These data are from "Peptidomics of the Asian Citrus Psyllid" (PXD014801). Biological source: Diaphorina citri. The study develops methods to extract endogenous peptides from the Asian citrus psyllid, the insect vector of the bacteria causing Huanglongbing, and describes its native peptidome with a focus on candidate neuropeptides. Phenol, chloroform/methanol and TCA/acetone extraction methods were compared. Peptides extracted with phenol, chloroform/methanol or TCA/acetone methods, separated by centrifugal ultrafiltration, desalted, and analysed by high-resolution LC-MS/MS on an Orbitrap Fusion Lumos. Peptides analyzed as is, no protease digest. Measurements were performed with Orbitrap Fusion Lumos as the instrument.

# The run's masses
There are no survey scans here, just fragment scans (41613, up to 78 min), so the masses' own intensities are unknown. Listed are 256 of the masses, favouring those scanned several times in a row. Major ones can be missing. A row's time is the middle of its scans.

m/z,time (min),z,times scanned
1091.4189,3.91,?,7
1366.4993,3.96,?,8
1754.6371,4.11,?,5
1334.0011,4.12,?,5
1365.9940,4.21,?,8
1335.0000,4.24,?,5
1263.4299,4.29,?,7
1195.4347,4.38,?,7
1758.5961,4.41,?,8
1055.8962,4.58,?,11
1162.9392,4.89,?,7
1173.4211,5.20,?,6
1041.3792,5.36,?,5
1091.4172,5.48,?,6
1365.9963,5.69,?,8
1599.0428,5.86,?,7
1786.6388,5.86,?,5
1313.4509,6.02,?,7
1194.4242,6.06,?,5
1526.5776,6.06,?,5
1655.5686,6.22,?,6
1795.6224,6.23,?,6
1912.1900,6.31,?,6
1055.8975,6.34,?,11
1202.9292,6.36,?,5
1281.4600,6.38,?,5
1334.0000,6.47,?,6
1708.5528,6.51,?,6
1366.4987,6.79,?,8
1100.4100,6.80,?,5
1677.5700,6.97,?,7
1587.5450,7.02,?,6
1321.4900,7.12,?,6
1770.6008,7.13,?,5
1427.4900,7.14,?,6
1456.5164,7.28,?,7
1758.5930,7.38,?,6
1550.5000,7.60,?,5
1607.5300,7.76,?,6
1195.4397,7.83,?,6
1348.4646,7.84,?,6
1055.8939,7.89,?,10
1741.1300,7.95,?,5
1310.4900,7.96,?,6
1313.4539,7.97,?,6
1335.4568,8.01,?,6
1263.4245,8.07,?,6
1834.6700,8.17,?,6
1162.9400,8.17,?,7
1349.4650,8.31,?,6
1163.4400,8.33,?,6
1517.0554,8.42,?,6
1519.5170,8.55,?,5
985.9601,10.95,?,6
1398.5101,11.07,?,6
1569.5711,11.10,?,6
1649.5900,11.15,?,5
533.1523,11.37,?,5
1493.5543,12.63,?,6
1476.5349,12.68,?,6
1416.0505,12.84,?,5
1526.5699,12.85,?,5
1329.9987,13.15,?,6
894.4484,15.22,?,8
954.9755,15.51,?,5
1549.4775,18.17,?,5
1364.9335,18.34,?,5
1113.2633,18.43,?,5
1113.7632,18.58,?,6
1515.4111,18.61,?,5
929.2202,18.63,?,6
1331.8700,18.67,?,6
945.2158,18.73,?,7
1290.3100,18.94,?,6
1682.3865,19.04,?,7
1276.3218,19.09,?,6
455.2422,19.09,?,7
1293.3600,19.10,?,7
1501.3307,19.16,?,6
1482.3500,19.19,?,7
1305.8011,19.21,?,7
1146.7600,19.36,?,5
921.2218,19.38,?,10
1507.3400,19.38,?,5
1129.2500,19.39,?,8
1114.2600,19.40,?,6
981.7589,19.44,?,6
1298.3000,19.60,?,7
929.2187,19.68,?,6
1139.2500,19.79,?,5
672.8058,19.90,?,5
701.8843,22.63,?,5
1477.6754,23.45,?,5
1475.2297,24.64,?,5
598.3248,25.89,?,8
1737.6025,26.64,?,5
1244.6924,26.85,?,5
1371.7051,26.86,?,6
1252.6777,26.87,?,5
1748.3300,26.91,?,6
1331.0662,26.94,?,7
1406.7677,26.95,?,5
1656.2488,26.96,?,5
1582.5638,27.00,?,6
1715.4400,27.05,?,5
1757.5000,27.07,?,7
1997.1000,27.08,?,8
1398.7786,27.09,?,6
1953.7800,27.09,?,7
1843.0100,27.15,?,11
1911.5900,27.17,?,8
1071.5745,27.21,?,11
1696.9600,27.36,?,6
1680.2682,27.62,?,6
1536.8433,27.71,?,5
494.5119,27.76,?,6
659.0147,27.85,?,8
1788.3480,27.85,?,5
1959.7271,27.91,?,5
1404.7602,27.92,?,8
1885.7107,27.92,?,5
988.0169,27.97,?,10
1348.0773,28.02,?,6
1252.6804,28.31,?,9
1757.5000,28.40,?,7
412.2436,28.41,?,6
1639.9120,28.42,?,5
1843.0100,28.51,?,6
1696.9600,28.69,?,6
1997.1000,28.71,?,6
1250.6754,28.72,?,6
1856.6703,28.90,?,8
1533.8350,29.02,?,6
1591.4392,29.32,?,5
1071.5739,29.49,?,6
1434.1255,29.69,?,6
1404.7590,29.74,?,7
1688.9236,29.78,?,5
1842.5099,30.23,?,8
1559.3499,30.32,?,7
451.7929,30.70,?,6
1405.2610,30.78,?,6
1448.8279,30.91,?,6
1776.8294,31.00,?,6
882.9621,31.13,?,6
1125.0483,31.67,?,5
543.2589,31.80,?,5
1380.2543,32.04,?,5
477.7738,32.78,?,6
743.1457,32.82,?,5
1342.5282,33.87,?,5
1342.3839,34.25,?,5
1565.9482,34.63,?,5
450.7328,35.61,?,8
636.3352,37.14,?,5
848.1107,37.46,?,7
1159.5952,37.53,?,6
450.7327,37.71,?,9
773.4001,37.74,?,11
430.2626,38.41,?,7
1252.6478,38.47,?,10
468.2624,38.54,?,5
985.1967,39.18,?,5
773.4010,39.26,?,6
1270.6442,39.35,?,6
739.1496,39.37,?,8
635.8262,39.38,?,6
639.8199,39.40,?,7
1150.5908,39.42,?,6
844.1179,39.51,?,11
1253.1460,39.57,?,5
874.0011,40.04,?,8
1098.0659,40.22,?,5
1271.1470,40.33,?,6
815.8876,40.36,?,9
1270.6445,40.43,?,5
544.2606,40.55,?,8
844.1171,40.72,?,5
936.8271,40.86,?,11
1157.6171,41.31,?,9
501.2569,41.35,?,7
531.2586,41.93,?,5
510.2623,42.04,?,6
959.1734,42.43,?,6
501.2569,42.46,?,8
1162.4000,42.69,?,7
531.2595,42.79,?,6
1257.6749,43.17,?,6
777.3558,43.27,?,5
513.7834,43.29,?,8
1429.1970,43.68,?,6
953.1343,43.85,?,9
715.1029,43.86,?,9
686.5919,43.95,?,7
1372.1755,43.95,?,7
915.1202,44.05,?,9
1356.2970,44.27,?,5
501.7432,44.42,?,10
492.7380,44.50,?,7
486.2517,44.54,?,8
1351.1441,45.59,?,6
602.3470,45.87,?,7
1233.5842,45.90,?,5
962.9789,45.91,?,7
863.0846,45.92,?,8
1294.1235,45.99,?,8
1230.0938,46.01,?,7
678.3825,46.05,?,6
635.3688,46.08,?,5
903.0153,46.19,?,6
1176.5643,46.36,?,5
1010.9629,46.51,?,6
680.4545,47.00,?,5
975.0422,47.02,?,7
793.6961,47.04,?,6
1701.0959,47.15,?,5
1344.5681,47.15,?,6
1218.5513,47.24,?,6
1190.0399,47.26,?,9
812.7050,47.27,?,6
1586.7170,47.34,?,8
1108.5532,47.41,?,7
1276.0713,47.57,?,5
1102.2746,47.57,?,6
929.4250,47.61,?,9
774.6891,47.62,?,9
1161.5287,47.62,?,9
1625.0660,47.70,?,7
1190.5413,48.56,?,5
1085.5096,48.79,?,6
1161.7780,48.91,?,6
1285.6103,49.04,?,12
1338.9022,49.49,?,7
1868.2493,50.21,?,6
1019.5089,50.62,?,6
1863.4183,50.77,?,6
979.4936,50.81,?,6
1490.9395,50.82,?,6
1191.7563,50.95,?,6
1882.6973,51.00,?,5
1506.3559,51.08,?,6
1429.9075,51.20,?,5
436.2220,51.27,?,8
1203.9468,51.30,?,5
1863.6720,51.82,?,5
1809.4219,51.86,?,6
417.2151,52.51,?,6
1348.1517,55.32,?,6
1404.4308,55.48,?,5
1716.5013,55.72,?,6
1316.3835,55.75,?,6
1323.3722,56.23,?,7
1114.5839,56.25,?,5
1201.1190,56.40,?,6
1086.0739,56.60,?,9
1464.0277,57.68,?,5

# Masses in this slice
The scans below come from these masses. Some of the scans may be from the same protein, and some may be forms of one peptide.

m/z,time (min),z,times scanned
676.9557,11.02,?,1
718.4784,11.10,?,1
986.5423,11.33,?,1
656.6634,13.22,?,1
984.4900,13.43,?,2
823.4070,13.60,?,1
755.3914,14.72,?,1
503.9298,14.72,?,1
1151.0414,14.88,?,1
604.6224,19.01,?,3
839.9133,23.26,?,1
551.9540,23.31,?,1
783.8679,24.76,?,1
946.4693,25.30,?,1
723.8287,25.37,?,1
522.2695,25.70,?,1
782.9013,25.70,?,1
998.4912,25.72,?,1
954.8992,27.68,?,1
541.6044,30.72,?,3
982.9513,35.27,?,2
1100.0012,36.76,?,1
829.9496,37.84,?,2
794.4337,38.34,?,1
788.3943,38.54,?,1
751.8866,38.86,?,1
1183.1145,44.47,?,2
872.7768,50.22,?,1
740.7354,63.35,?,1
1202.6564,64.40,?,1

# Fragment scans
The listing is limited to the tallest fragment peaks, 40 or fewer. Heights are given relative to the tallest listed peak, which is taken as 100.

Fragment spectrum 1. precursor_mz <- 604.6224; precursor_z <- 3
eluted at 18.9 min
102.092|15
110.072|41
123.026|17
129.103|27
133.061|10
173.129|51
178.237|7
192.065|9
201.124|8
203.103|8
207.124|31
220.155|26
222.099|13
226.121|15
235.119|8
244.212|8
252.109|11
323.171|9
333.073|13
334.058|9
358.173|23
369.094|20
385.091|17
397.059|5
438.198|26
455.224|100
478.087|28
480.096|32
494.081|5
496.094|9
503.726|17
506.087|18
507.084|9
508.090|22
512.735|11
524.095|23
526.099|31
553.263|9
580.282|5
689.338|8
Peak assignments:
ion	m/z
y1 +N	133.061
y3 +PQ	358.173
y4 +P	455.224
y6 +PH	689.338
b2 +SI	201.124
b5 +NHQ	580.282
b9++	512.735
y4-NH3	438.198
b9-H2O++	503.726
b10-H2O++	553.263
a2	173.129
int PH-CO	207.124
int PQ	226.121
int PH	235.119
int NH	252.109
int PPQ	323.171
imm. H	110.072
Potential peptides:
1. SINHQYGHSVPHPPQN [90%]
From: PDZ and LIM domain protein 3 isoform X1 (LOC103517780, A0A1S3DG36)

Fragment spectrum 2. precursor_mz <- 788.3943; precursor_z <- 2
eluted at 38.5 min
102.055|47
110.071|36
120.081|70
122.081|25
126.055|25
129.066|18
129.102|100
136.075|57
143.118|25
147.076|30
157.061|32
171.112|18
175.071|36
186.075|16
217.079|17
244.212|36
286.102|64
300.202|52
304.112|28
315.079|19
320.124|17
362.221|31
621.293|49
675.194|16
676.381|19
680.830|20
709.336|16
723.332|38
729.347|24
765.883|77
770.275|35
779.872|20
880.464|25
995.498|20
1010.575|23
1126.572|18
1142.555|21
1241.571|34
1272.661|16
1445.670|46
Peak assignments:
ion	m/z
y8	1010.575
y10 +FD	1272.661
b2 +SS	175.071
b3 +E	304.112
b9	1126.572
b10 +D	1241.571
b10++	621.293
b12 +FG	1445.670
b12++	723.332
b2-H2O	157.061
b3-H2O	286.102
a2	147.076
precursor-NH3++	779.872
int SE	217.079
int DFG	320.124
imm. E	102.055
imm. F	120.081
imm. Y	136.075
Potential peptides:
1. SSEFDKRLYDFGI-(amid) [99%]
From: Allatostatins (LOC103513243, A0A2U9PG55)

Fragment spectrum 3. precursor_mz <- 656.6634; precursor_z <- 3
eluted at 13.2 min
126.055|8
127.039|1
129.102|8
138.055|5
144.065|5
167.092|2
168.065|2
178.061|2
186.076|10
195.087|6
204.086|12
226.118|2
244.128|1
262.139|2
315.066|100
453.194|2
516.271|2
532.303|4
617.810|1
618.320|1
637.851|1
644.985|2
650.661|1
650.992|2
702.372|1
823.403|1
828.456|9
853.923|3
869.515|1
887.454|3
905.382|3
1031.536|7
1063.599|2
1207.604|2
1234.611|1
Peak assignments:
ion	m/z
y2 +KD	262.139
y8	905.382
y8++	453.194
y14++	823.403
y15++ +K	887.454
b2 +GH	195.087
b9	1063.599
b9++	532.303
b11++ +PN	637.851
b12++ +E	702.372
b15++ +TSD	853.923
y2-H2O	244.128
a2	167.092
precursor-H2O+++	650.661
precursor-NH3+++	650.992
Potential peptides:
1. GHKVRKEVEPNETSDKD [90%]
From: Neuromodulin (LOC103524910, A0A3Q0IMV4)

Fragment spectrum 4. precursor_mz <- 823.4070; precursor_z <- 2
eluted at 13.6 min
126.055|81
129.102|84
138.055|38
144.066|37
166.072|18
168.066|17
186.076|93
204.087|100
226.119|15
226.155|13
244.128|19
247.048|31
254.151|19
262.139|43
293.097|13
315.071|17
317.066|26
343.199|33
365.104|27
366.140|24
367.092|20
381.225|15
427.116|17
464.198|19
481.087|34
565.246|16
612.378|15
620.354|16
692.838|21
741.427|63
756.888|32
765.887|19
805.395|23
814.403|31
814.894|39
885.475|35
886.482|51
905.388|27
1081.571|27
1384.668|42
Compared with scan 3, this peptide measures about 322.17 Da lighter. The peaks in common include that scan's y2 and y8. Shifted by that mass, divided by the ion's charge: that scan's b9 to 741.427 (b6 here), b15++ to 692.838 (b12++ here).
Peak assignments:
ion	m/z
y2 +KD	262.139
y4 +SD	464.198
y5 +T	565.246
y8 +PNE	905.388
b5	612.378
b6 +E	741.427
b9 +PNE	1081.571
b12 +TSD	1384.668
b12++	692.838
b13++ +K	756.888
y2-H2O	244.128
precursor-H2O++	814.403
precursor-NH3++	814.894
Potential peptides:
1. VRKEVEPNETSDKD [90%]
From: Neuromodulin (LOC103524910, A0A3Q0IMV4)

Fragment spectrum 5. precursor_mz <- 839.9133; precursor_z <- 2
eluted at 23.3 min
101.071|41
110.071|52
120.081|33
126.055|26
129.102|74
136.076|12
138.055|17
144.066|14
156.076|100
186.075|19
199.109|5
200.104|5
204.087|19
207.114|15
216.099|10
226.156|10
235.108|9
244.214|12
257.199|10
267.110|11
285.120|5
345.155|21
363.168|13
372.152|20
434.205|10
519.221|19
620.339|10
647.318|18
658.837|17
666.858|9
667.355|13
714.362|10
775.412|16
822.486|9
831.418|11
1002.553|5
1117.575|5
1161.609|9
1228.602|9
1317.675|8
Peak assignments:
ion	m/z
y1 +H	156.076
y2 +E	285.120
y3 +S	372.152
y4 +F	519.221
y5 +K	647.318
y6 +K	775.412
y9 +DNI	1117.575
y11++ +AQ	658.837
b2 +FS	235.108
b3 +Q	363.168
b4 +A	434.205
y2-H2O	267.110
y10-NH3	1228.602
b3-H2O	345.155
a2	207.114
int QA	200.104
int SQ	216.099
int KK	257.199
imm. Q	101.071
imm. H	110.071
imm. F	120.081
Potential peptides:
1. FSQAQDNIKKFSEH [99%]
From: Uncharacterized protein LOC108252078 (LOC108252078, A0A1S4E8J2)

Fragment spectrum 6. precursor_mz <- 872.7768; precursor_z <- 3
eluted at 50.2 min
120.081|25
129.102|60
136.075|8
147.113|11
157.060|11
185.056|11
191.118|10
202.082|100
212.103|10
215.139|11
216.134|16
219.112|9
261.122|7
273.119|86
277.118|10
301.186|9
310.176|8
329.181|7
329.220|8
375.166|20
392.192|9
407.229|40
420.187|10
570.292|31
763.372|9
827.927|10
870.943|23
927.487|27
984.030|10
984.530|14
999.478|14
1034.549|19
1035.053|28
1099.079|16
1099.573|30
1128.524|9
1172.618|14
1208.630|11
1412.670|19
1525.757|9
Peak assignments:
ion	m/z
y1 +K	147.113
y2 +Y	310.176
y3 +P	407.229
y4 +Y	570.292
y8	999.478
y9 +E	1128.524
y13	1412.670
y14 +L	1525.757
y16++ +SK	870.943
y17++ +I	927.487
y18++ +I	984.030
y19++ +T	1034.549
y20++ +E	1099.079
y21++ +F	1172.618
b2 +SN	202.082
b3 +A	273.119
b4 +F	420.187
b7 +ETI	763.372
y1-H2O	129.102
b2-NH3	185.056
a4	392.192
int AF-CO	191.118
int TI	215.139
int SK	216.134
int AF	219.112
int YP	261.122
int FE	277.118
int ISK	329.220
imm. F	120.081
imm. Y	136.075
y18++ iso1	984.530
y19++ iso1	1035.053
y20++ iso1	1099.573
Potential peptides:
1. SNAFETIISKLGGGLEGEKDYPYK [99%]
From: Cysteine proteinase CG12163 (LOC103509189, A0A1S4EBS6)

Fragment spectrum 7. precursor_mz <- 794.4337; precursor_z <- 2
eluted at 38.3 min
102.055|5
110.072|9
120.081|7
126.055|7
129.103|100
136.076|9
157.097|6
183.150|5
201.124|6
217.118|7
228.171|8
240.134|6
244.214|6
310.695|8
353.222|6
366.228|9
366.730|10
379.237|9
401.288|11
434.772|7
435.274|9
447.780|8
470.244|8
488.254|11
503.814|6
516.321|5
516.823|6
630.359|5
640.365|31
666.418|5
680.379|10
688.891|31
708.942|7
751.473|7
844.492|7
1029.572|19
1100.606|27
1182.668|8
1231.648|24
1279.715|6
Peak assignments:
ion	m/z
y3 +RLL	401.288
y4 +D	516.321
y5 +N	630.359
y7 +TI	844.492
y9 +GQ	1029.572
y10 +A	1100.606
y11 +M	1231.648
y12++ +K	680.379
b4	488.254
b4-H2O	470.244
a1	102.055
a2	201.124
Potential peptides:
1. (ac)-SVKMAGQTINDRLL [99%]
From: Phosphatidylinositol-binding clathrin assembly protein LAP (LOC103516095, A0A1S3DCN5)

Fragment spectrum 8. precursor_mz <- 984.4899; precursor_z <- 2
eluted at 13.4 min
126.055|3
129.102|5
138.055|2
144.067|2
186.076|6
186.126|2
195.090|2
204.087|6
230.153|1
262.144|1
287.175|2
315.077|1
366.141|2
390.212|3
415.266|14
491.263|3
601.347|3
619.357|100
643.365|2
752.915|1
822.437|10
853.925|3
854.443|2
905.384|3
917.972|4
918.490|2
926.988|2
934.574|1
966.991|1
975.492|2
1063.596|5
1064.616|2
The same neutral mass as scan 3, in a different charge state and at about the same time. The peaks in common include that scan's b2, b9, b15++, y2 and y8.
Peak assignments:
ion	m/z
y2 +KD	262.144
y8	905.384
b2 +GH	195.090
b8	934.574
b9 +E	1063.596
b15++	853.925
b16++ +K	917.972
precursor-H2O++	975.492
Potential peptides:
1. GHKVRKEVEPNETSDKD [90%]
From: Neuromodulin (LOC103524910, A0A3Q0IMV4)

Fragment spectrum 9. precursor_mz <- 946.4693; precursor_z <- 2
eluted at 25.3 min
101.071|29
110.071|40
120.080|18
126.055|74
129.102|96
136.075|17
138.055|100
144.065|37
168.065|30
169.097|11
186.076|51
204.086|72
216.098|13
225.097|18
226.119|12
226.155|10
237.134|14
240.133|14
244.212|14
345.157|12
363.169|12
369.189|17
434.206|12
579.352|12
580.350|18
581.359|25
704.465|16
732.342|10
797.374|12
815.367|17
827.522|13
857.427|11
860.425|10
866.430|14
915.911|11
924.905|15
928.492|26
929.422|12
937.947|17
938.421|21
Against scan 5, the neutral mass is about 213.11 Da heavier. The peaks in common include that scan's b3 and b4. Moved by the same mass: that scan's y1 to 369.189 (y3 here), y4 to 732.342 (y6 here), y5 to 860.425 (y7 here).
Peak assignments:
ion	m/z
y3 +HVN	369.189
y6 +FSE	732.342
y7 +K	860.425
b3 +FSQ	363.169
b4 +A	434.206
b3-H2O	345.157
precursor-NH3++	937.947
imm. Q	101.071
imm. H	110.071
imm. F	120.080
Potential peptides:
1. FSQAQDNIKKFSEHVN [90%]
From: Uncharacterized protein LOC108252078 (LOC108252078, A0A1S4E8J2)

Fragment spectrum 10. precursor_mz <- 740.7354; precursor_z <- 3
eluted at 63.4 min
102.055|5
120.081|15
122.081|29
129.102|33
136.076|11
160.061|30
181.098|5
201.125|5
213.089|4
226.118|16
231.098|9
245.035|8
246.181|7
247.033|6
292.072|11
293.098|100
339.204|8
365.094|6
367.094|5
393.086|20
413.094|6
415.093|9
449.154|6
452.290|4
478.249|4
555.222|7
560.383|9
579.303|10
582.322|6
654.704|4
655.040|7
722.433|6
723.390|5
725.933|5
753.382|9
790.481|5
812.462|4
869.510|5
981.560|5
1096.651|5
Peak assignments:
ion	m/z
y2 +KV	246.181
y5 +SKV	560.383
y9	1096.651
y14++	812.462
y17++ +PQL	981.560
a1	102.055
a2	231.098
imm. F	120.081
Potential peptides:
1. EEPQLLADDIFEFLSKVKV [90%]
From: microsomal epoxide hydrolase (LOC103512380, A0A1S4EFE4)

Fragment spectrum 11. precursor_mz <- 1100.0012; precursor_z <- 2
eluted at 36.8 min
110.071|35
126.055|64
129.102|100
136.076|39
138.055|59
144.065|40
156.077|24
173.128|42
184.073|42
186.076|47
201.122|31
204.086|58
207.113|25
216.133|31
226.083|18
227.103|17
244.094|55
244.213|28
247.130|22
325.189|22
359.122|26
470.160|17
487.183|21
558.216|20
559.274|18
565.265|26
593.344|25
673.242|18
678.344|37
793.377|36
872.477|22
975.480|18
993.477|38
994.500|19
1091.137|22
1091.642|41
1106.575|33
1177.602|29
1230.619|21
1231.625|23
Peak assignments:
ion	m/z
y2 +ID	247.130
b5	565.265
b6 +L	678.344
b7 +D	793.377
b9 +SL	993.477
b10 +L	1106.575
b11 +A	1177.602
b9-H2O	975.480
a2	207.113
int NED	359.122
int DQNE	487.183
imm. Y	136.076
Potential peptides:
1. AYSKDLDSLLADQNEDSSID [90%]
From: Allatostatins (LOC103513243, A0A2U9PG55)

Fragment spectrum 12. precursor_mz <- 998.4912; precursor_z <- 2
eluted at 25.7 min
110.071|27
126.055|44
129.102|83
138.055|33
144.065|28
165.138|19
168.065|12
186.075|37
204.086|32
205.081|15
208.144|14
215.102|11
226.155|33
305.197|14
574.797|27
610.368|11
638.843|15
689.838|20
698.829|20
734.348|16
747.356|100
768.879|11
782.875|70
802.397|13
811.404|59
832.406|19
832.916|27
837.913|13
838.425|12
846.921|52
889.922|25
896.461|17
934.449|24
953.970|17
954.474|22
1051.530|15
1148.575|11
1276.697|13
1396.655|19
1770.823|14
Peak assignments:
ion	m/z
y2 +DA	205.081
y16	1770.823
y17++ +P	934.449
b2 +KP	226.155
b11	1276.697
b11++	638.843
b14++ +TED	811.404
b15++ +A	846.921
b16++ +V	896.461
b17++ +D	953.970
b2-H2O	208.144
b3-H2O	305.197
b14-H2O++	802.397
b15-H2O++	837.913
imm. H	110.071
b17++ iso1	954.474
Potential peptides:
1. KPPTHVRTLMDTEDAVDA [90%]
From: Uncharacterized protein LOC103505157 (LOC103505157, A0A3Q0IJC0)

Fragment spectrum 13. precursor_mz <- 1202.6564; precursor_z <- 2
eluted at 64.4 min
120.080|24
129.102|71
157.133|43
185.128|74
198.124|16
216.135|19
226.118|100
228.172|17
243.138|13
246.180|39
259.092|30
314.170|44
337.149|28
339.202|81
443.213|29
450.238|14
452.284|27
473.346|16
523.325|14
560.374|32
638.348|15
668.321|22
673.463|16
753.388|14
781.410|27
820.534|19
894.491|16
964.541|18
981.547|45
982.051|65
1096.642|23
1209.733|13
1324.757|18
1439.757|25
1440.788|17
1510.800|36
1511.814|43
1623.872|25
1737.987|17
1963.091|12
Compared with scan 10, this peptide measures about 184.11 Da heavier. The peaks in common include scan 10's y2, y5, y9 and y17++.
Peak assignments:
ion	m/z
y2 +KV	246.180
y4 +KV	473.346
y5 +S	560.374
y6 +L	673.463
y7 +F	820.534
y9 +FE	1096.642
y10 +I	1209.733
y11 +D	1324.757
y12 +D	1439.757
y13 +A	1510.800
y14 +L	1623.872
y17++ +PQL	981.547
b2 +AL	185.128
b3 +E	314.170
b4 +E	443.213
b6 +PQ	668.321
b7 +L	781.410
b8 +L	894.491
y2-H2O	228.172
a2	157.133
int PQ-CO	198.124
int SK	216.135
int PQ	226.118
int EE	259.092
int PQL	339.202
int PQLL	452.284
int PQLLA	523.325
int PQLLAD	638.348
imm. F	120.080
y17++ iso1	982.051
y13 iso1	1511.814
Potential peptides:
1. ALEEPQLLADDIFEFLSKVKV [99%]
From: microsomal epoxide hydrolase (LOC103512380, A0A1S4EFE4)

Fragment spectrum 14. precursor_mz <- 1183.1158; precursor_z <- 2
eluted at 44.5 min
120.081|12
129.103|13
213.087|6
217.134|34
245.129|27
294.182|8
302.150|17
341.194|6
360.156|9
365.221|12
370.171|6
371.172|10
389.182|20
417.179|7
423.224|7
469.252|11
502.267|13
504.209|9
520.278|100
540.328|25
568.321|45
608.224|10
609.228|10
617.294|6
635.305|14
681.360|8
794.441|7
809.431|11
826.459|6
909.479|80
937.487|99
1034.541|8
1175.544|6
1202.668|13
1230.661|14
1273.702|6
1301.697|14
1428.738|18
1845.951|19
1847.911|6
Peak assignments:
ion	m/z
y4	423.224
y5 +P	520.278
y6 +D	635.305
y14	1428.738
b3 +SPR	341.194
b4 +Q	469.252
b5 +V	568.321
b8 +PSG	809.431
b9 +Q	937.487
b10 +P	1034.541
b12 +PV	1230.661
b13 +A	1301.697
b18	1845.951
y5-H2O	502.267
y6-H2O	617.294
a5	540.328
a12	1202.668
a13	1273.702
int DP	213.087
int PF-CO	217.134
int PF	245.129
int PPV	294.182
int PFG	302.150
int DPF	360.156
int PPVA	365.221
int PSGQ	370.171
int PFGS	389.182
int DPFG	417.179
imm. F	120.081
Potential peptides:
1. SPRQVPSGQPPVASTQLDPFGSL [99%]
From: Phosphatidylinositol-binding clathrin assembly protein LAP (LOC103516095, A0A1S3DCN5)

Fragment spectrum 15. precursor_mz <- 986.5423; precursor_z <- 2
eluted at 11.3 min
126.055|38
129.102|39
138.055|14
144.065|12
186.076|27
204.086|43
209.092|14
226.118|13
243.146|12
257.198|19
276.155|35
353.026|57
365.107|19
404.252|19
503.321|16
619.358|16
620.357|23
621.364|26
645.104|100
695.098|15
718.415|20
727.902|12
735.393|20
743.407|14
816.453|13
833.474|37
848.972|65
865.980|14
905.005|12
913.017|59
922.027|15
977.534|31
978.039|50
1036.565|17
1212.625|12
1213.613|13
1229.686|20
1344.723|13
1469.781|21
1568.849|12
Peak assignments:
ion	m/z
y2 +KE	276.155
y3 +K	404.252
y4 +V	503.321
y7 +PTD	816.453
y10 +ERK	1229.686
y11 +D	1344.723
b2 +NK	243.146
b6	743.407
b12	1469.781
b12++	735.393
b13 +V	1568.849
b14++ +K	848.972
b15++ +K	913.017
b2-NH3	226.118
precursor-H2O++	977.534
precursor-NH3++	978.039
int KK	257.198
Potential peptides:
1. NKKKEDERKPTDVKKE [98%]
From: Eukaryotic translation initiation factor 5B-like (LOC103514258, A0A1S3DB58)

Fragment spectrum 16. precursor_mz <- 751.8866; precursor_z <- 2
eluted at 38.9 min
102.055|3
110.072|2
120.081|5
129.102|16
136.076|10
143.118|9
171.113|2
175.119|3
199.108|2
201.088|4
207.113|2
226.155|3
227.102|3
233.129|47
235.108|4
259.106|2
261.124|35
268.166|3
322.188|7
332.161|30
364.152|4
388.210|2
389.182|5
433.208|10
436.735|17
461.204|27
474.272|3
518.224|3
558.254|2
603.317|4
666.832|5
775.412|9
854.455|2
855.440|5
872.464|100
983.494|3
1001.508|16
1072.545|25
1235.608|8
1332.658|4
Peak assignments:
ion	m/z
y1 +R	175.119
y2 +F	322.188
y6	775.412
y6++	388.210
y7 +P	872.464
y7++	436.735
y8 +E	1001.508
y9 +A	1072.545
y10 +Y	1235.608
y11 +P	1332.658
y11++	666.832
b2 +GI	171.113
b3 +P	268.166
y7-H2O	854.455
y7-NH3	855.440
y8-H2O	983.494
a2	143.118
int EP-CO	199.108
int AE	201.088
int YA-CO	207.113
int EP	227.102
int PY-CO	233.129
int YA	235.108
int PY	261.124
int PYA	332.161
int YAE	364.152
int PYAE	461.204
int PYAEP	558.254
imm. E	102.055
imm. F	120.081
imm. Y	136.076
Potential peptides:
1. GIPYAEPPLNEFR [99%]
From: Carboxylesterase 1E (LOC103512332, A0A3Q0IZK8)

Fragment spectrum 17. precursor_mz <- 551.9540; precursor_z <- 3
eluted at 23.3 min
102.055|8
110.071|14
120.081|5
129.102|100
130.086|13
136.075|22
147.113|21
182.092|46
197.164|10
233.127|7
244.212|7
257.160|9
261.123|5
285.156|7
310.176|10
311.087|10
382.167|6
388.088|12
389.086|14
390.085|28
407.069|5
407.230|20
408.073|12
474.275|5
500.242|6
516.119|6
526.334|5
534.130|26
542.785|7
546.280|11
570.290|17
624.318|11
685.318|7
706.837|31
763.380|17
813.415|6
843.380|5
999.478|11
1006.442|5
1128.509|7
Compared with scan 6, the neutral mass is about 962.47 Da lighter. Recurring here: that scan's y1, y2, y3, y4, y8 and y9.
Peak assignments:
ion	m/z
y1 +K	147.113
y2 +Y	310.176
y3 +P	407.230
y4 +Y	570.290
y5 +D	685.318
y6 +K	813.415
y8 +GE	999.478
y8++	500.242
y9 +E	1128.509
y13++	706.837
y14++ +L	763.380
b6	526.334
b11++	542.785
b12++ +Y	624.318
y1-H2O	129.102
y1-NH3	130.086
precursor-NH3+++	546.280
int LGGG	285.156
imm. E	102.055
imm. Y	136.075
Potential peptides:
1. KLGGGLEGEKDYPYK [99%]
From: Cysteine proteinase CG12163 (LOC103509189, A0A1S4EBS6)

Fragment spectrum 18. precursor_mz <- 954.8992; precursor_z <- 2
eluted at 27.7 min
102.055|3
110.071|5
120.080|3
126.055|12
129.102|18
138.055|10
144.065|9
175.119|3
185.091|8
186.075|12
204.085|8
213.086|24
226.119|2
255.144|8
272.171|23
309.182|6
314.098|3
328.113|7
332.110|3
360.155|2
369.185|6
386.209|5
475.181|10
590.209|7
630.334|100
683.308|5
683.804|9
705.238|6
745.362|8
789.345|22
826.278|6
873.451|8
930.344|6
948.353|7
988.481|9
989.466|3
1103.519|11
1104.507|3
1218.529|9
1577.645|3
Peak assignments:
ion	m/z
y1 +R	175.119
y2 +P	272.171
y3 +N	386.209
y5 +PF	630.334
y6 +D	745.362
y7 +K	873.451
y8 +D	988.481
y9 +D	1103.519
y10 +D	1218.529
y11++ +F	683.308
y13++ +PD	789.345
b3 +ESD	332.110
y2-NH3	255.144
y3-NH3	369.185
b3-H2O	314.098
a1	102.055
int DP-CO	185.091
int DP	213.086
int DPD	328.113
int PDF	360.155
int DPDF	475.181
int PDFDD	590.209
int PDFDDD	705.238
imm. F	120.080
Potential peptides:
1. ESDPDFDDDKDPFNPR [99%]
From: Uncharacterized protein LOC103515486 (LOC103515486, A0A1S3DC36)

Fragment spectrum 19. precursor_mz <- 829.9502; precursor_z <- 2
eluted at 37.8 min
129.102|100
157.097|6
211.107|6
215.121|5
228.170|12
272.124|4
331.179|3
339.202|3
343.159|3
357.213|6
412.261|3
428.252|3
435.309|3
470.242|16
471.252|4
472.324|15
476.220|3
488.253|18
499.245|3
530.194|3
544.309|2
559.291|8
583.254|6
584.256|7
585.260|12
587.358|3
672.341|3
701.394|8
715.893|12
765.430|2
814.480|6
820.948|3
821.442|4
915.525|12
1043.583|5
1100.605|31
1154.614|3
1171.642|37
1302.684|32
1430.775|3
Against scan 7, the neutral mass is about 71.03 Da heavier. The peaks in common include scan 7's b4. Moved by the same mass: that scan's y3 to 472.324 (y4 here), y5 to 701.394 (y6 here), y7 to 915.525 (y8 here), y9 to 1100.605 (y10 here), y10 to 1171.642 (y11 here).
Peak assignments:
ion	m/z
y4	472.324
y6 +ND	701.394
y7 +I	814.480
y8 +T	915.525
y9 +Q	1043.583
y10 +G	1100.605
y11 +A	1171.642
y12 +M	1302.684
y13 +K	1430.775
y13++	715.893
y14++ +V	765.430
b3 +(ac)-SVK	357.213
b4 +M	488.253
b5 +A	559.291
b12++	672.341
y11-NH3	1154.614
b2-H2O	211.107
b3-H2O	339.202
b4-H2O	470.242
precursor-H2O++	820.948
precursor-NH3++	821.442
int VK	228.170
int KMA	331.179
int IND	343.159
Potential peptides:
1. (ac)-SVKMAGQTINDRLLA [99%]
From: Phosphatidylinositol-binding clathrin assembly protein LAP (LOC103516095, A0A1S3DCN5)

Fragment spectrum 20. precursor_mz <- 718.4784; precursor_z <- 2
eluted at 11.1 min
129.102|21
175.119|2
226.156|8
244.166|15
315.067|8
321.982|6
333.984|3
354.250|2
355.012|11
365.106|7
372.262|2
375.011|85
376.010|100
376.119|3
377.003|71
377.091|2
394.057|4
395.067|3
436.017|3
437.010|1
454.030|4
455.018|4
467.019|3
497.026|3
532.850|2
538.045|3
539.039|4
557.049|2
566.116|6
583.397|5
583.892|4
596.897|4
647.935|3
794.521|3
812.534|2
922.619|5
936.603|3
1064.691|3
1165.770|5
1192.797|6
Peak assignments:
ion	m/z
y2 +PK	244.166
y3 +K	372.262
y8	812.534
y11 +PKK	1165.770
y11++	583.397
b8	794.521
b10 +AA	936.603
b11 +K	1064.691
b11++	532.850
b12 +K	1192.797
b12++	596.897
y1-H2O	129.102
y2-H2O	226.156
y3-H2O	354.250
Potential peptides:
1. AAKPKKAVAAKKPK [90%]
From: Histone H1-like (LOC103518306, A0A1S3DH05)

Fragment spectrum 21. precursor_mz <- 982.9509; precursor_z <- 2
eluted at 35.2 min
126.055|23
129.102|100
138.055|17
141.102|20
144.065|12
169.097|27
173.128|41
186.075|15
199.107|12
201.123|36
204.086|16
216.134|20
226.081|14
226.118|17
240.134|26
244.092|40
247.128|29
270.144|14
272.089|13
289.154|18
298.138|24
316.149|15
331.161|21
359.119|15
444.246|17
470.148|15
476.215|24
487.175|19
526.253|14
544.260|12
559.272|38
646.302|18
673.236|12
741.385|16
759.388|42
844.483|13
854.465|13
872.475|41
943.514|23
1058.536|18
Compared with scan 11, the neutral mass is about 234.10 Da lighter. Recurring here: scan 11's y2. Moved by the same mass: scan 11's b5 to 331.161 (b3 here), b6 to 444.246 (b4 here), b7 to 559.272 (b5 here), b9 to 759.388 (b7 here), b10 to 872.475 (b8 here).
Peak assignments:
ion	m/z
y2 +ID	247.128
b2 +SK	216.134
b3 +D	331.161
b4 +L	444.246
b5 +D	559.272
b6 +S	646.302
b7 +L	759.388
b8 +L	872.475
b9 +A	943.514
b10 +D	1058.536
y3-H2O	316.149
b2-NH3	199.107
b8-H2O	854.465
int NED	359.119
int DQNE	487.175
Potential peptides:
1. SKDLDSLLADQNEDSSID [99%]
From: Allatostatins (LOC103513243, A0A2U9PG55)

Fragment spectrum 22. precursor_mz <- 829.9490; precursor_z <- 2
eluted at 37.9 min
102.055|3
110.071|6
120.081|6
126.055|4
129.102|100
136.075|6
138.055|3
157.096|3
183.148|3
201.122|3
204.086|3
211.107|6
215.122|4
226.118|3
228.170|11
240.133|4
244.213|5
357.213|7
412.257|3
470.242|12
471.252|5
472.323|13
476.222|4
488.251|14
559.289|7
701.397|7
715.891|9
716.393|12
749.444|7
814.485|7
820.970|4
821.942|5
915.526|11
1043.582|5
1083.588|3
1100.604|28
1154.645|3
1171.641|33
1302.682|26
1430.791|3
The same precursor as scan 19 and at about the same time. Shared peaks include scan 19's y7, y8, y9, y10, y11, y12, y13 and y13++.
Peak assignments:
ion	m/z
y4	472.323
y6 +ND	701.397
y7 +I	814.485
y8 +T	915.526
y9 +Q	1043.582
y10 +G	1100.604
y11 +A	1171.641
y12 +M	1302.682
y13 +K	1430.791
y13++	715.891
b3 +(ac)-SVK	357.213
b4 +M	488.251
b5 +A	559.289
y10-NH3	1083.588
b2-H2O	211.107
b4-H2O	470.242
a1	102.055
a2	201.122
int VK	228.170
y13++ iso1	716.393
Potential peptides:
1. (ac)-SVKMAGQTINDRLLA [99%]
From: Phosphatidylinositol-binding clathrin assembly protein LAP (LOC103516095, A0A1S3DCN5)

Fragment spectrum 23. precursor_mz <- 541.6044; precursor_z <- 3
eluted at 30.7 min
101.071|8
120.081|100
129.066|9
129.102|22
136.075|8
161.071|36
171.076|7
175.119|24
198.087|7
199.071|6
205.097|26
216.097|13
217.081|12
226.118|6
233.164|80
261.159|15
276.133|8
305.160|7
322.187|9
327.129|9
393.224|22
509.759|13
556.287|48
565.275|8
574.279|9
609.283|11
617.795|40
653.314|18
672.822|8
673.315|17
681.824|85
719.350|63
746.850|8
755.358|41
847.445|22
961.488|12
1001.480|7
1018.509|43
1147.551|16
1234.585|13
Peak assignments:
ion	m/z
y1 +R	175.119
y2 +F	322.187
y3 +A	393.224
y4 +Y	556.287
y5 +Y	719.350
y6 +K	847.445
y7 +N	961.488
y8 +G	1018.509
y8++	509.759
y9 +E	1147.551
y9++	574.279
y10 +S	1234.585
y10++	617.795
y11++ +A	653.314
y12++ +G	681.824
y13++ +F	755.358
b2 +IF	261.159
y2-NH3	305.160
y8-NH3	1001.480
y9-H2O++	565.275
y10-NH3++	609.283
y12-H2O++	672.822
y12-NH3++	673.315
y13-NH3++	746.850
a2	233.164
int GA-CO	101.071
int GA	129.066
int GAS-H2O	198.087
int SE-H2O	199.071
int FG	205.097
int GAS	216.097
int SE	217.081
int FGA	276.133
imm. F	120.081
imm. Y	136.075
Potential peptides:
1. IFGASEGNKYYAFR [99%]
From: Carboxylesterase 1E (LOC103512332, A0A3Q0IZK8)

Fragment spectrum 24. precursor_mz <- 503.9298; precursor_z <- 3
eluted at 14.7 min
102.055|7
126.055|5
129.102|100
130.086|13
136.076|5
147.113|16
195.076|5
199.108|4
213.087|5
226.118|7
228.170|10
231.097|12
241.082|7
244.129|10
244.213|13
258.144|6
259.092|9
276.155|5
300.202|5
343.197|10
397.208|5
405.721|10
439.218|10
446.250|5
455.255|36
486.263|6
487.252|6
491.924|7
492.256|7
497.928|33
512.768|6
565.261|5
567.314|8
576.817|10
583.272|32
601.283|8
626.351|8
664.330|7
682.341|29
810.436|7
Peak assignments:
ion	m/z
y1 +K	147.113
y2 +E	276.155
y3 +Y	439.218
y4 +K	567.314
y5 +D	682.341
y6 +K	810.436
y6++	405.721
y7++ +V	455.255
y8++ +D	512.768
y9++ +K	576.817
y10++ +V	626.351
b2 +EE	259.092
b5 +VKD	601.283
y1-H2O	129.102
y1-NH3	130.086
y2-H2O	258.144
y5-H2O	664.330
y6-NH3++	397.208
y7-H2O++	446.250
b2-H2O	241.082
b5-H2O	583.272
a1	102.055
a2	231.097
precursor-H2O+++	497.928
int VK	228.170
int KD	244.129
int VKD	343.197
imm. Y	136.076
Potential peptides:
1. EEVKDVKDKYEK [99%]
From: 2-oxoglutarate dehydrogenase, mitochondrial-like (LOC103519217, A0A1S4EN41)

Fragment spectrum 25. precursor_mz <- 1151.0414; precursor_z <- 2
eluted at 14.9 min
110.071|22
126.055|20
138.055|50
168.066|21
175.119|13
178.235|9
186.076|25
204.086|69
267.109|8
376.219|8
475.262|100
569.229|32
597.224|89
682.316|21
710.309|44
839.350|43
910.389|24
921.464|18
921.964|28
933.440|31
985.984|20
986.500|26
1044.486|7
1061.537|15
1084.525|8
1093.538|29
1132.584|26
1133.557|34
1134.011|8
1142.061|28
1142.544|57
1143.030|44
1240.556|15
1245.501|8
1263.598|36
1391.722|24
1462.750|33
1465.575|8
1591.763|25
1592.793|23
Peak assignments:
ion	m/z
y4	475.262
y8	933.440
y9 +K	1061.537
y10 +A	1132.584
y11 +M	1263.598
y12 +K	1391.722
y13 +A	1462.750
y14 +E	1591.763
y16++ +HI	921.464
y17++ +E	985.984
b5	597.224
b6 +I	710.309
b7 +E	839.350
b8 +A	910.389
b11 +KMA	1240.556
b19++	1084.525
y9-NH3	1044.486
a5	569.229
a6	682.316
precursor-H2O++	1142.061
precursor-NH3++	1142.544
int EH	267.109
imm. H	110.071
y16++ iso1	921.964
Potential peptides:
1. SQDEHIEAKMAKTQNDGKRD [90%]
From: Uncharacterized protein LOC103513992 (LOC103513992, A0A1S3D998)

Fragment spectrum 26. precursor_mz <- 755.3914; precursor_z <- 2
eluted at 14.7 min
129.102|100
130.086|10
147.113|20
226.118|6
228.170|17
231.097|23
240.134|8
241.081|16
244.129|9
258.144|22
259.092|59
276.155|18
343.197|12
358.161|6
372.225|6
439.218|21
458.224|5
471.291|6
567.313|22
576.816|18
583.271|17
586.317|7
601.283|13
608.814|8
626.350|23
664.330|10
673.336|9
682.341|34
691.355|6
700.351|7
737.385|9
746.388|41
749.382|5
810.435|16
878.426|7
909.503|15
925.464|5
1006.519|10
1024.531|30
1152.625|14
The same neutral mass as scan 24, at another charge and at about the same time. The peaks in common include that scan's y1, y2, y3, y4, y5, y6, y9++ and y10++.
Peak assignments:
ion	m/z
y1 +K	147.113
y2 +E	276.155
y3 +Y	439.218
y4 +K	567.313
y5 +D	682.341
y6 +K	810.435
y7 +V	909.503
y8 +D	1024.531
y9 +K	1152.625
y9++	576.816
y10++ +V	626.350
b2 +EE	259.092
b3 +V	358.161
b5 +KD	601.283
b6 +V	700.351
y1-H2O	129.102
y1-NH3	130.086
y2-H2O	258.144
y5-H2O	664.330
y8-H2O	1006.519
b2-H2O	241.081
b5-H2O	583.271
b8-H2O	925.464
b10-H2O++	608.814
b11-H2O++	673.336
a2	231.097
precursor-H2O++	746.388
int VK	228.170
int KD	244.129
int VKD	343.197
int KDK	372.225
int DVKD	458.224
int KDVK	471.291
Potential peptides:
1. EEVKDVKDKYEK [99%]
From: 2-oxoglutarate dehydrogenase, mitochondrial-like (LOC103519217, A0A1S4EN41)

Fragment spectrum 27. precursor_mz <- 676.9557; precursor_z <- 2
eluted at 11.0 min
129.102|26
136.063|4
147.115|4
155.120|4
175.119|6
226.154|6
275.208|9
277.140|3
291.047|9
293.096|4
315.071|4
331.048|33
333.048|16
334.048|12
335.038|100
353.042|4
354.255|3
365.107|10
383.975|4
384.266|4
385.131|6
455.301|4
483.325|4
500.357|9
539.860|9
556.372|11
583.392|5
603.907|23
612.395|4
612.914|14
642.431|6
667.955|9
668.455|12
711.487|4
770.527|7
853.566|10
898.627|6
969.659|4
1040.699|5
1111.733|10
Peak assignments:
ion	m/z
y1 +K	147.115
y2 +K	275.208
y4 +PK	500.357
y6 +AA	642.431
y7 +K	770.527
y8 +K	898.627
y9 +A	969.659
y10 +A	1040.699
y11 +A	1111.733
y11++	556.372
y12++ +I	612.914
b4	384.266
b5 +A	455.301
b6 +K	583.392
b7 +K	711.487
b9 +AA	853.566
b11++ +PK	539.860
b12++ +K	603.907
y1-H2O	129.102
y4-NH3	483.325
precursor-H2O++	667.955
precursor-NH3++	668.455
Potential peptides:
1. KIAAAKKAAPKKK [99%]
From: Histone H1-like (LOC103518306, A0A1S3DH05)

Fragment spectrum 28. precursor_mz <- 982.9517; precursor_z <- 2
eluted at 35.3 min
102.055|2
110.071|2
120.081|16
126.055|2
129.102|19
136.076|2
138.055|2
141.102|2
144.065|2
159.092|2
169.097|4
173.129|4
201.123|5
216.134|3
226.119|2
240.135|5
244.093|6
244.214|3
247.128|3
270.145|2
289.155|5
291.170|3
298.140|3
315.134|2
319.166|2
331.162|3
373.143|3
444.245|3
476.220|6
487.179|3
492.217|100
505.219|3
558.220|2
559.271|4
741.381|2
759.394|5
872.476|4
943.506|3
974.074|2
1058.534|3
The same precursor as scan 21 and at about the same time. Recurring here: that scan's b3, b4, b5, b7, b8, b9, b10 and y2.
Peak assignments:
ion	m/z
y2 +ID	247.128
b2 +SK	216.134
b3 +D	331.162
b4 +L	444.245
b5 +D	559.271
b7 +SL	759.394
b8 +L	872.476
b9 +A	943.506
b10 +D	1058.534
b7-H2O	741.381
imm. E	102.055
Potential peptides:
1. SKDLDSLLADQNEDSSID [90%]
From: Allatostatins (LOC103513243, A0A2U9PG55)

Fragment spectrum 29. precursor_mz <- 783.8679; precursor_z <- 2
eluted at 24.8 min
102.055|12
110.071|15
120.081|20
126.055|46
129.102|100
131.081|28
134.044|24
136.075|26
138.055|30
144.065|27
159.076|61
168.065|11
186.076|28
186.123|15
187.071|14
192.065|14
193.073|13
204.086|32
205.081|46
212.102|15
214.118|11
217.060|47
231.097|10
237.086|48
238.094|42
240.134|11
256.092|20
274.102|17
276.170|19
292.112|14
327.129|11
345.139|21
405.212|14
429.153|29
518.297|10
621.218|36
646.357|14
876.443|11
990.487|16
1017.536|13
Peak assignments:
ion	m/z
y1 +D	134.044
y2 +A	205.081
y3 +S	292.112
b2 +FK	276.170
b3 +E	405.212
b4 +L	518.297
b5 +Q	646.357
b7 +TE	876.443
b8 +N	990.487
y2-H2O	187.071
y3-H2O	274.102
y4-H2O	345.139
imm. E	102.055
imm. F	120.081
Potential peptides:
1. FKELQTENVDASAD [99%]
From: Large ribosomal subunit protein eL31 (Q0PXV8)

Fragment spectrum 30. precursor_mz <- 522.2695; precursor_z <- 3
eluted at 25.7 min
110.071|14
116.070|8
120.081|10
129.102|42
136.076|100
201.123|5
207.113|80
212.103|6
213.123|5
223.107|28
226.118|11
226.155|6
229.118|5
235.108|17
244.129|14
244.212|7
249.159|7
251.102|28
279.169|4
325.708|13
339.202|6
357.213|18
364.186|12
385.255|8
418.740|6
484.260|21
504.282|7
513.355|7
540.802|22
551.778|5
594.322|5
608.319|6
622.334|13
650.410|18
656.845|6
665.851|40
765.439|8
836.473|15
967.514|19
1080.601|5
Peak assignments:
ion	m/z
y1 +P	116.070
y3 +RL	385.255
y4 +K	513.355
y5 +H	650.410
y5++	325.708
y6 +D	765.439
y7 +A	836.473
y7++	418.740
y8 +M	967.514
y8++	484.260
y9 +I	1080.601
y9++	540.802
y10++ +Y	622.334
y11++ +S	665.851
b2 +AY	235.108
y11-H2O++	656.845
a2	207.113
int YS-CO	223.107
int YS	251.102
int SYI	364.186
imm. H	110.071
imm. Y	136.076
Potential peptides:
1. AYSYIMADHKRLP [99%]
From: Allatostatins (LOC103513243, A0A2U9PG55)

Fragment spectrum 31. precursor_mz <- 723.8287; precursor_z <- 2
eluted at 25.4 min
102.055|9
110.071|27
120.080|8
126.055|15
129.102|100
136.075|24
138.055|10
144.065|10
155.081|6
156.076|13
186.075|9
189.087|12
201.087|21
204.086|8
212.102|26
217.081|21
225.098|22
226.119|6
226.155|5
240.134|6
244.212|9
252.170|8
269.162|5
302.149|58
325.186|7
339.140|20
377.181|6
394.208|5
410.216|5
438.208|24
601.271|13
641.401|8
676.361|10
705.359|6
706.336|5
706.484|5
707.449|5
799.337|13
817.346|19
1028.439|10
Peak assignments:
ion	m/z
b2 +SH	225.098
b3 +N	339.140
b4 +V	438.208
b5 +Y	601.271
b7 +SE	817.346
b9 +PN	1028.439
y2-H2O	201.087
b7-H2O	799.337
a4	410.216
int PNL	325.186
int NVY	377.181
imm. E	102.055
imm. H	110.071
imm. Y	136.075
Potential peptides:
1. SHNVYSEPNLSEA [99%]
From: Flocculation protein FLO11-like (LOC103511253, A0A1S3D5Y9)

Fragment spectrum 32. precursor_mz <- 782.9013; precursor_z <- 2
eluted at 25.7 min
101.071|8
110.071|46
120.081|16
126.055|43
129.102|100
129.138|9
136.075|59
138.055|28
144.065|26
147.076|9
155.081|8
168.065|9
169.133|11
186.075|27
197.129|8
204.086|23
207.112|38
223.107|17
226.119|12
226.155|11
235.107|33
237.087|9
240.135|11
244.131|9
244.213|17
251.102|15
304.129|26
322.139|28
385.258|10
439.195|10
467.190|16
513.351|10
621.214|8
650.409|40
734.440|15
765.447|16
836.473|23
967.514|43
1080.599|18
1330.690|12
Same neutral mass as scan 30, at another charge and at about the same time. The peaks in common include that scan's b2, y3, y4, y5, y7, y8 and y9.
Peak assignments:
ion	m/z
y3 +RLP	385.258
y4 +K	513.351
y5 +H	650.409
y7 +AD	836.473
y8 +M	967.514
y9 +I	1080.599
y11 +SY	1330.690
b2 +AY	235.107
b3 +S	322.139
b3-H2O	304.129
b4-H2O	467.190
a2	207.112
int YS-CO	223.107
int YS	251.102
imm. H	110.071
imm. Y	136.075
Potential peptides:
1. AYSYIMADHKRLP [99%]
From: Allatostatins (LOC103513243, A0A2U9PG55)

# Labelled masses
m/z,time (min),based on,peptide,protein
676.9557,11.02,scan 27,KIAAAKKAAPKKK,Histone H1-like (A0A1S3DH05)
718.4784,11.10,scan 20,AAKPKKAVAAKKPK,Histone H1-like (A0A1S3DH05)
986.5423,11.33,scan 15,NKKKEDERKPTDVKKE,Eukaryotic translation initiation factor 5B-like (A0A1S3DB58)
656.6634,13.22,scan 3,GHKVRKEVEPNETSDKD,Neuromodulin (A0A3Q0IMV4)
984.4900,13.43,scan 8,GHKVRKEVEPNETSDKD,Neuromodulin (A0A3Q0IMV4)
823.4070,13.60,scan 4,VRKEVEPNETSDKD,Neuromodulin (A0A3Q0IMV4)
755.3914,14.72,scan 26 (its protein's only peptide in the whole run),EEVKDVKDKYEK,"2-oxoglutarate dehydrogenase, mitochondrial-like (A0A1S4EN41) (rests on one peptide)"
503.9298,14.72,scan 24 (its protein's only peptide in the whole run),EEVKDVKDKYEK,"2-oxoglutarate dehydrogenase, mitochondrial-like (A0A1S4EN41) (rests on one peptide)"
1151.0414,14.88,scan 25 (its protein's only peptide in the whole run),SQDEHIEAKMAKTQNDGKRD,Uncharacterized protein LOC103513992 (A0A1S3D998) (rests on one peptide)
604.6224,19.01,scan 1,SINHQYGHSVPHPPQN,PDZ and LIM domain protein 3 isoform X1 (A0A1S3DG36)
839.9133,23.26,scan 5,FSQAQDNIKKFSEH,Uncharacterized protein LOC108252078 (A0A1S4E8J2)
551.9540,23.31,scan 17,KLGGGLEGEKDYPYK,Cysteine proteinase CG12163 (A0A1S4EBS6)
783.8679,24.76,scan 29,FKELQTENVDASAD,Large ribosomal subunit protein eL31 (Q0PXV8)
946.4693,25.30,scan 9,FSQAQDNIKKFSEHVN,Uncharacterized protein LOC108252078 (A0A1S4E8J2)
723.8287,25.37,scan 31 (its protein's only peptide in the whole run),SHNVYSEPNLSEA,Flocculation protein FLO11-like (A0A1S3D5Y9) (rests on one peptide)
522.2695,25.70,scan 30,AYSYIMADHKRLP,Allatostatins (A0A2U9PG55)
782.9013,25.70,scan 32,AYSYIMADHKRLP,Allatostatins (A0A2U9PG55)
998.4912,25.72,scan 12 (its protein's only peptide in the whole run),KPPTHVRTLMDTEDAVDA,Uncharacterized protein LOC103505157 (A0A3Q0IJC0) (rests on one peptide)
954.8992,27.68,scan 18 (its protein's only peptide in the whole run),ESDPDFDDDKDPFNPR,Uncharacterized protein LOC103515486 (A0A1S3DC36) (rests on one peptide)
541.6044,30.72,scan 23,IFGASEGNKYYAFR,Carboxylesterase 1E (A0A3Q0IZK8)
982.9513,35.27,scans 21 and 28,SKDLDSLLADQNEDSSID,Allatostatins (A0A2U9PG55)
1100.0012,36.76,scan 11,AYSKDLDSLLADQNEDSSID,Allatostatins (A0A2U9PG55)
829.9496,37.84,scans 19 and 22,(ac)-SVKMAGQTINDRLLA,Phosphatidylinositol-binding clathrin assembly protein LAP (A0A1S3DCN5)
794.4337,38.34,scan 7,(ac)-SVKMAGQTINDRLL,Phosphatidylinositol-binding clathrin assembly protein LAP (A0A1S3DCN5)
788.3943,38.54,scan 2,SSEFDKRLYDFGI-(amid),Allatostatins (A0A2U9PG55)
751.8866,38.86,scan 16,GIPYAEPPLNEFR,Carboxylesterase 1E (A0A3Q0IZK8)
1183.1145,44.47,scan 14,SPRQVPSGQPPVASTQLDPFGSL,Phosphatidylinositol-binding clathrin assembly protein LAP (A0A1S3DCN5)
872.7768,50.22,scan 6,SNAFETIISKLGGGLEGEKDYPYK,Cysteine proteinase CG12163 (A0A1S4EBS6)
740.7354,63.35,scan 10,EEPQLLADDIFEFLSKVKV,microsomal epoxide hydrolase (A0A1S4EFE4)
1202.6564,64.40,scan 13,ALEEPQLLADDIFEFLSKVKV,microsomal epoxide hydrolase (A0A1S4EFE4)

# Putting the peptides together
- Scans 2, 11, 21, 28, 30 and 32: 4 peptides of Allatostatins (LOC103513243, A0A2U9PG55). These scans cover residues 25-37, 41-53 and 79-98 of its 181 residues.
- Scans 3, 4 and 8: 2 peptides of Neuromodulin (LOC103524910, A0A3Q0IMV4). These scans cover residues 193-209 of its 209 residues.
- Scans 5 and 9: 2 peptides of Uncharacterized protein LOC108252078 (LOC108252078, A0A1S4E8J2). These scans cover residues 43-58 of its 103 residues.
- Scans 6 and 17: 2 peptides of Cysteine proteinase CG12163 (LOC103509189, A0A1S4EBS6). These scans cover residues 111-134 of its 265 residues.
- Scans 7, 14, 19 and 22: 3 peptides of Phosphatidylinositol-binding clathrin assembly protein LAP (LOC103516095, A0A1S3DCN5). These scans cover residues 2-16 and 586-608 of its 608 residues.
- Scans 10 and 13: 2 peptides of microsomal epoxide hydrolase (LOC103512380, A0A1S4EFE4). These scans cover residues 434-454 of its 486 residues.
- Scans 16 and 23: 2 peptides of Carboxylesterase 1E (LOC103512332, A0A3Q0IZK8). These scans cover residues 78-104 of its 826 residues.
- Scans 20 and 27: 2 peptides of Histone H1-like (LOC103518306, A0A1S3DH05). These scans cover residues 143-156 and 203-215 of its 215 residues.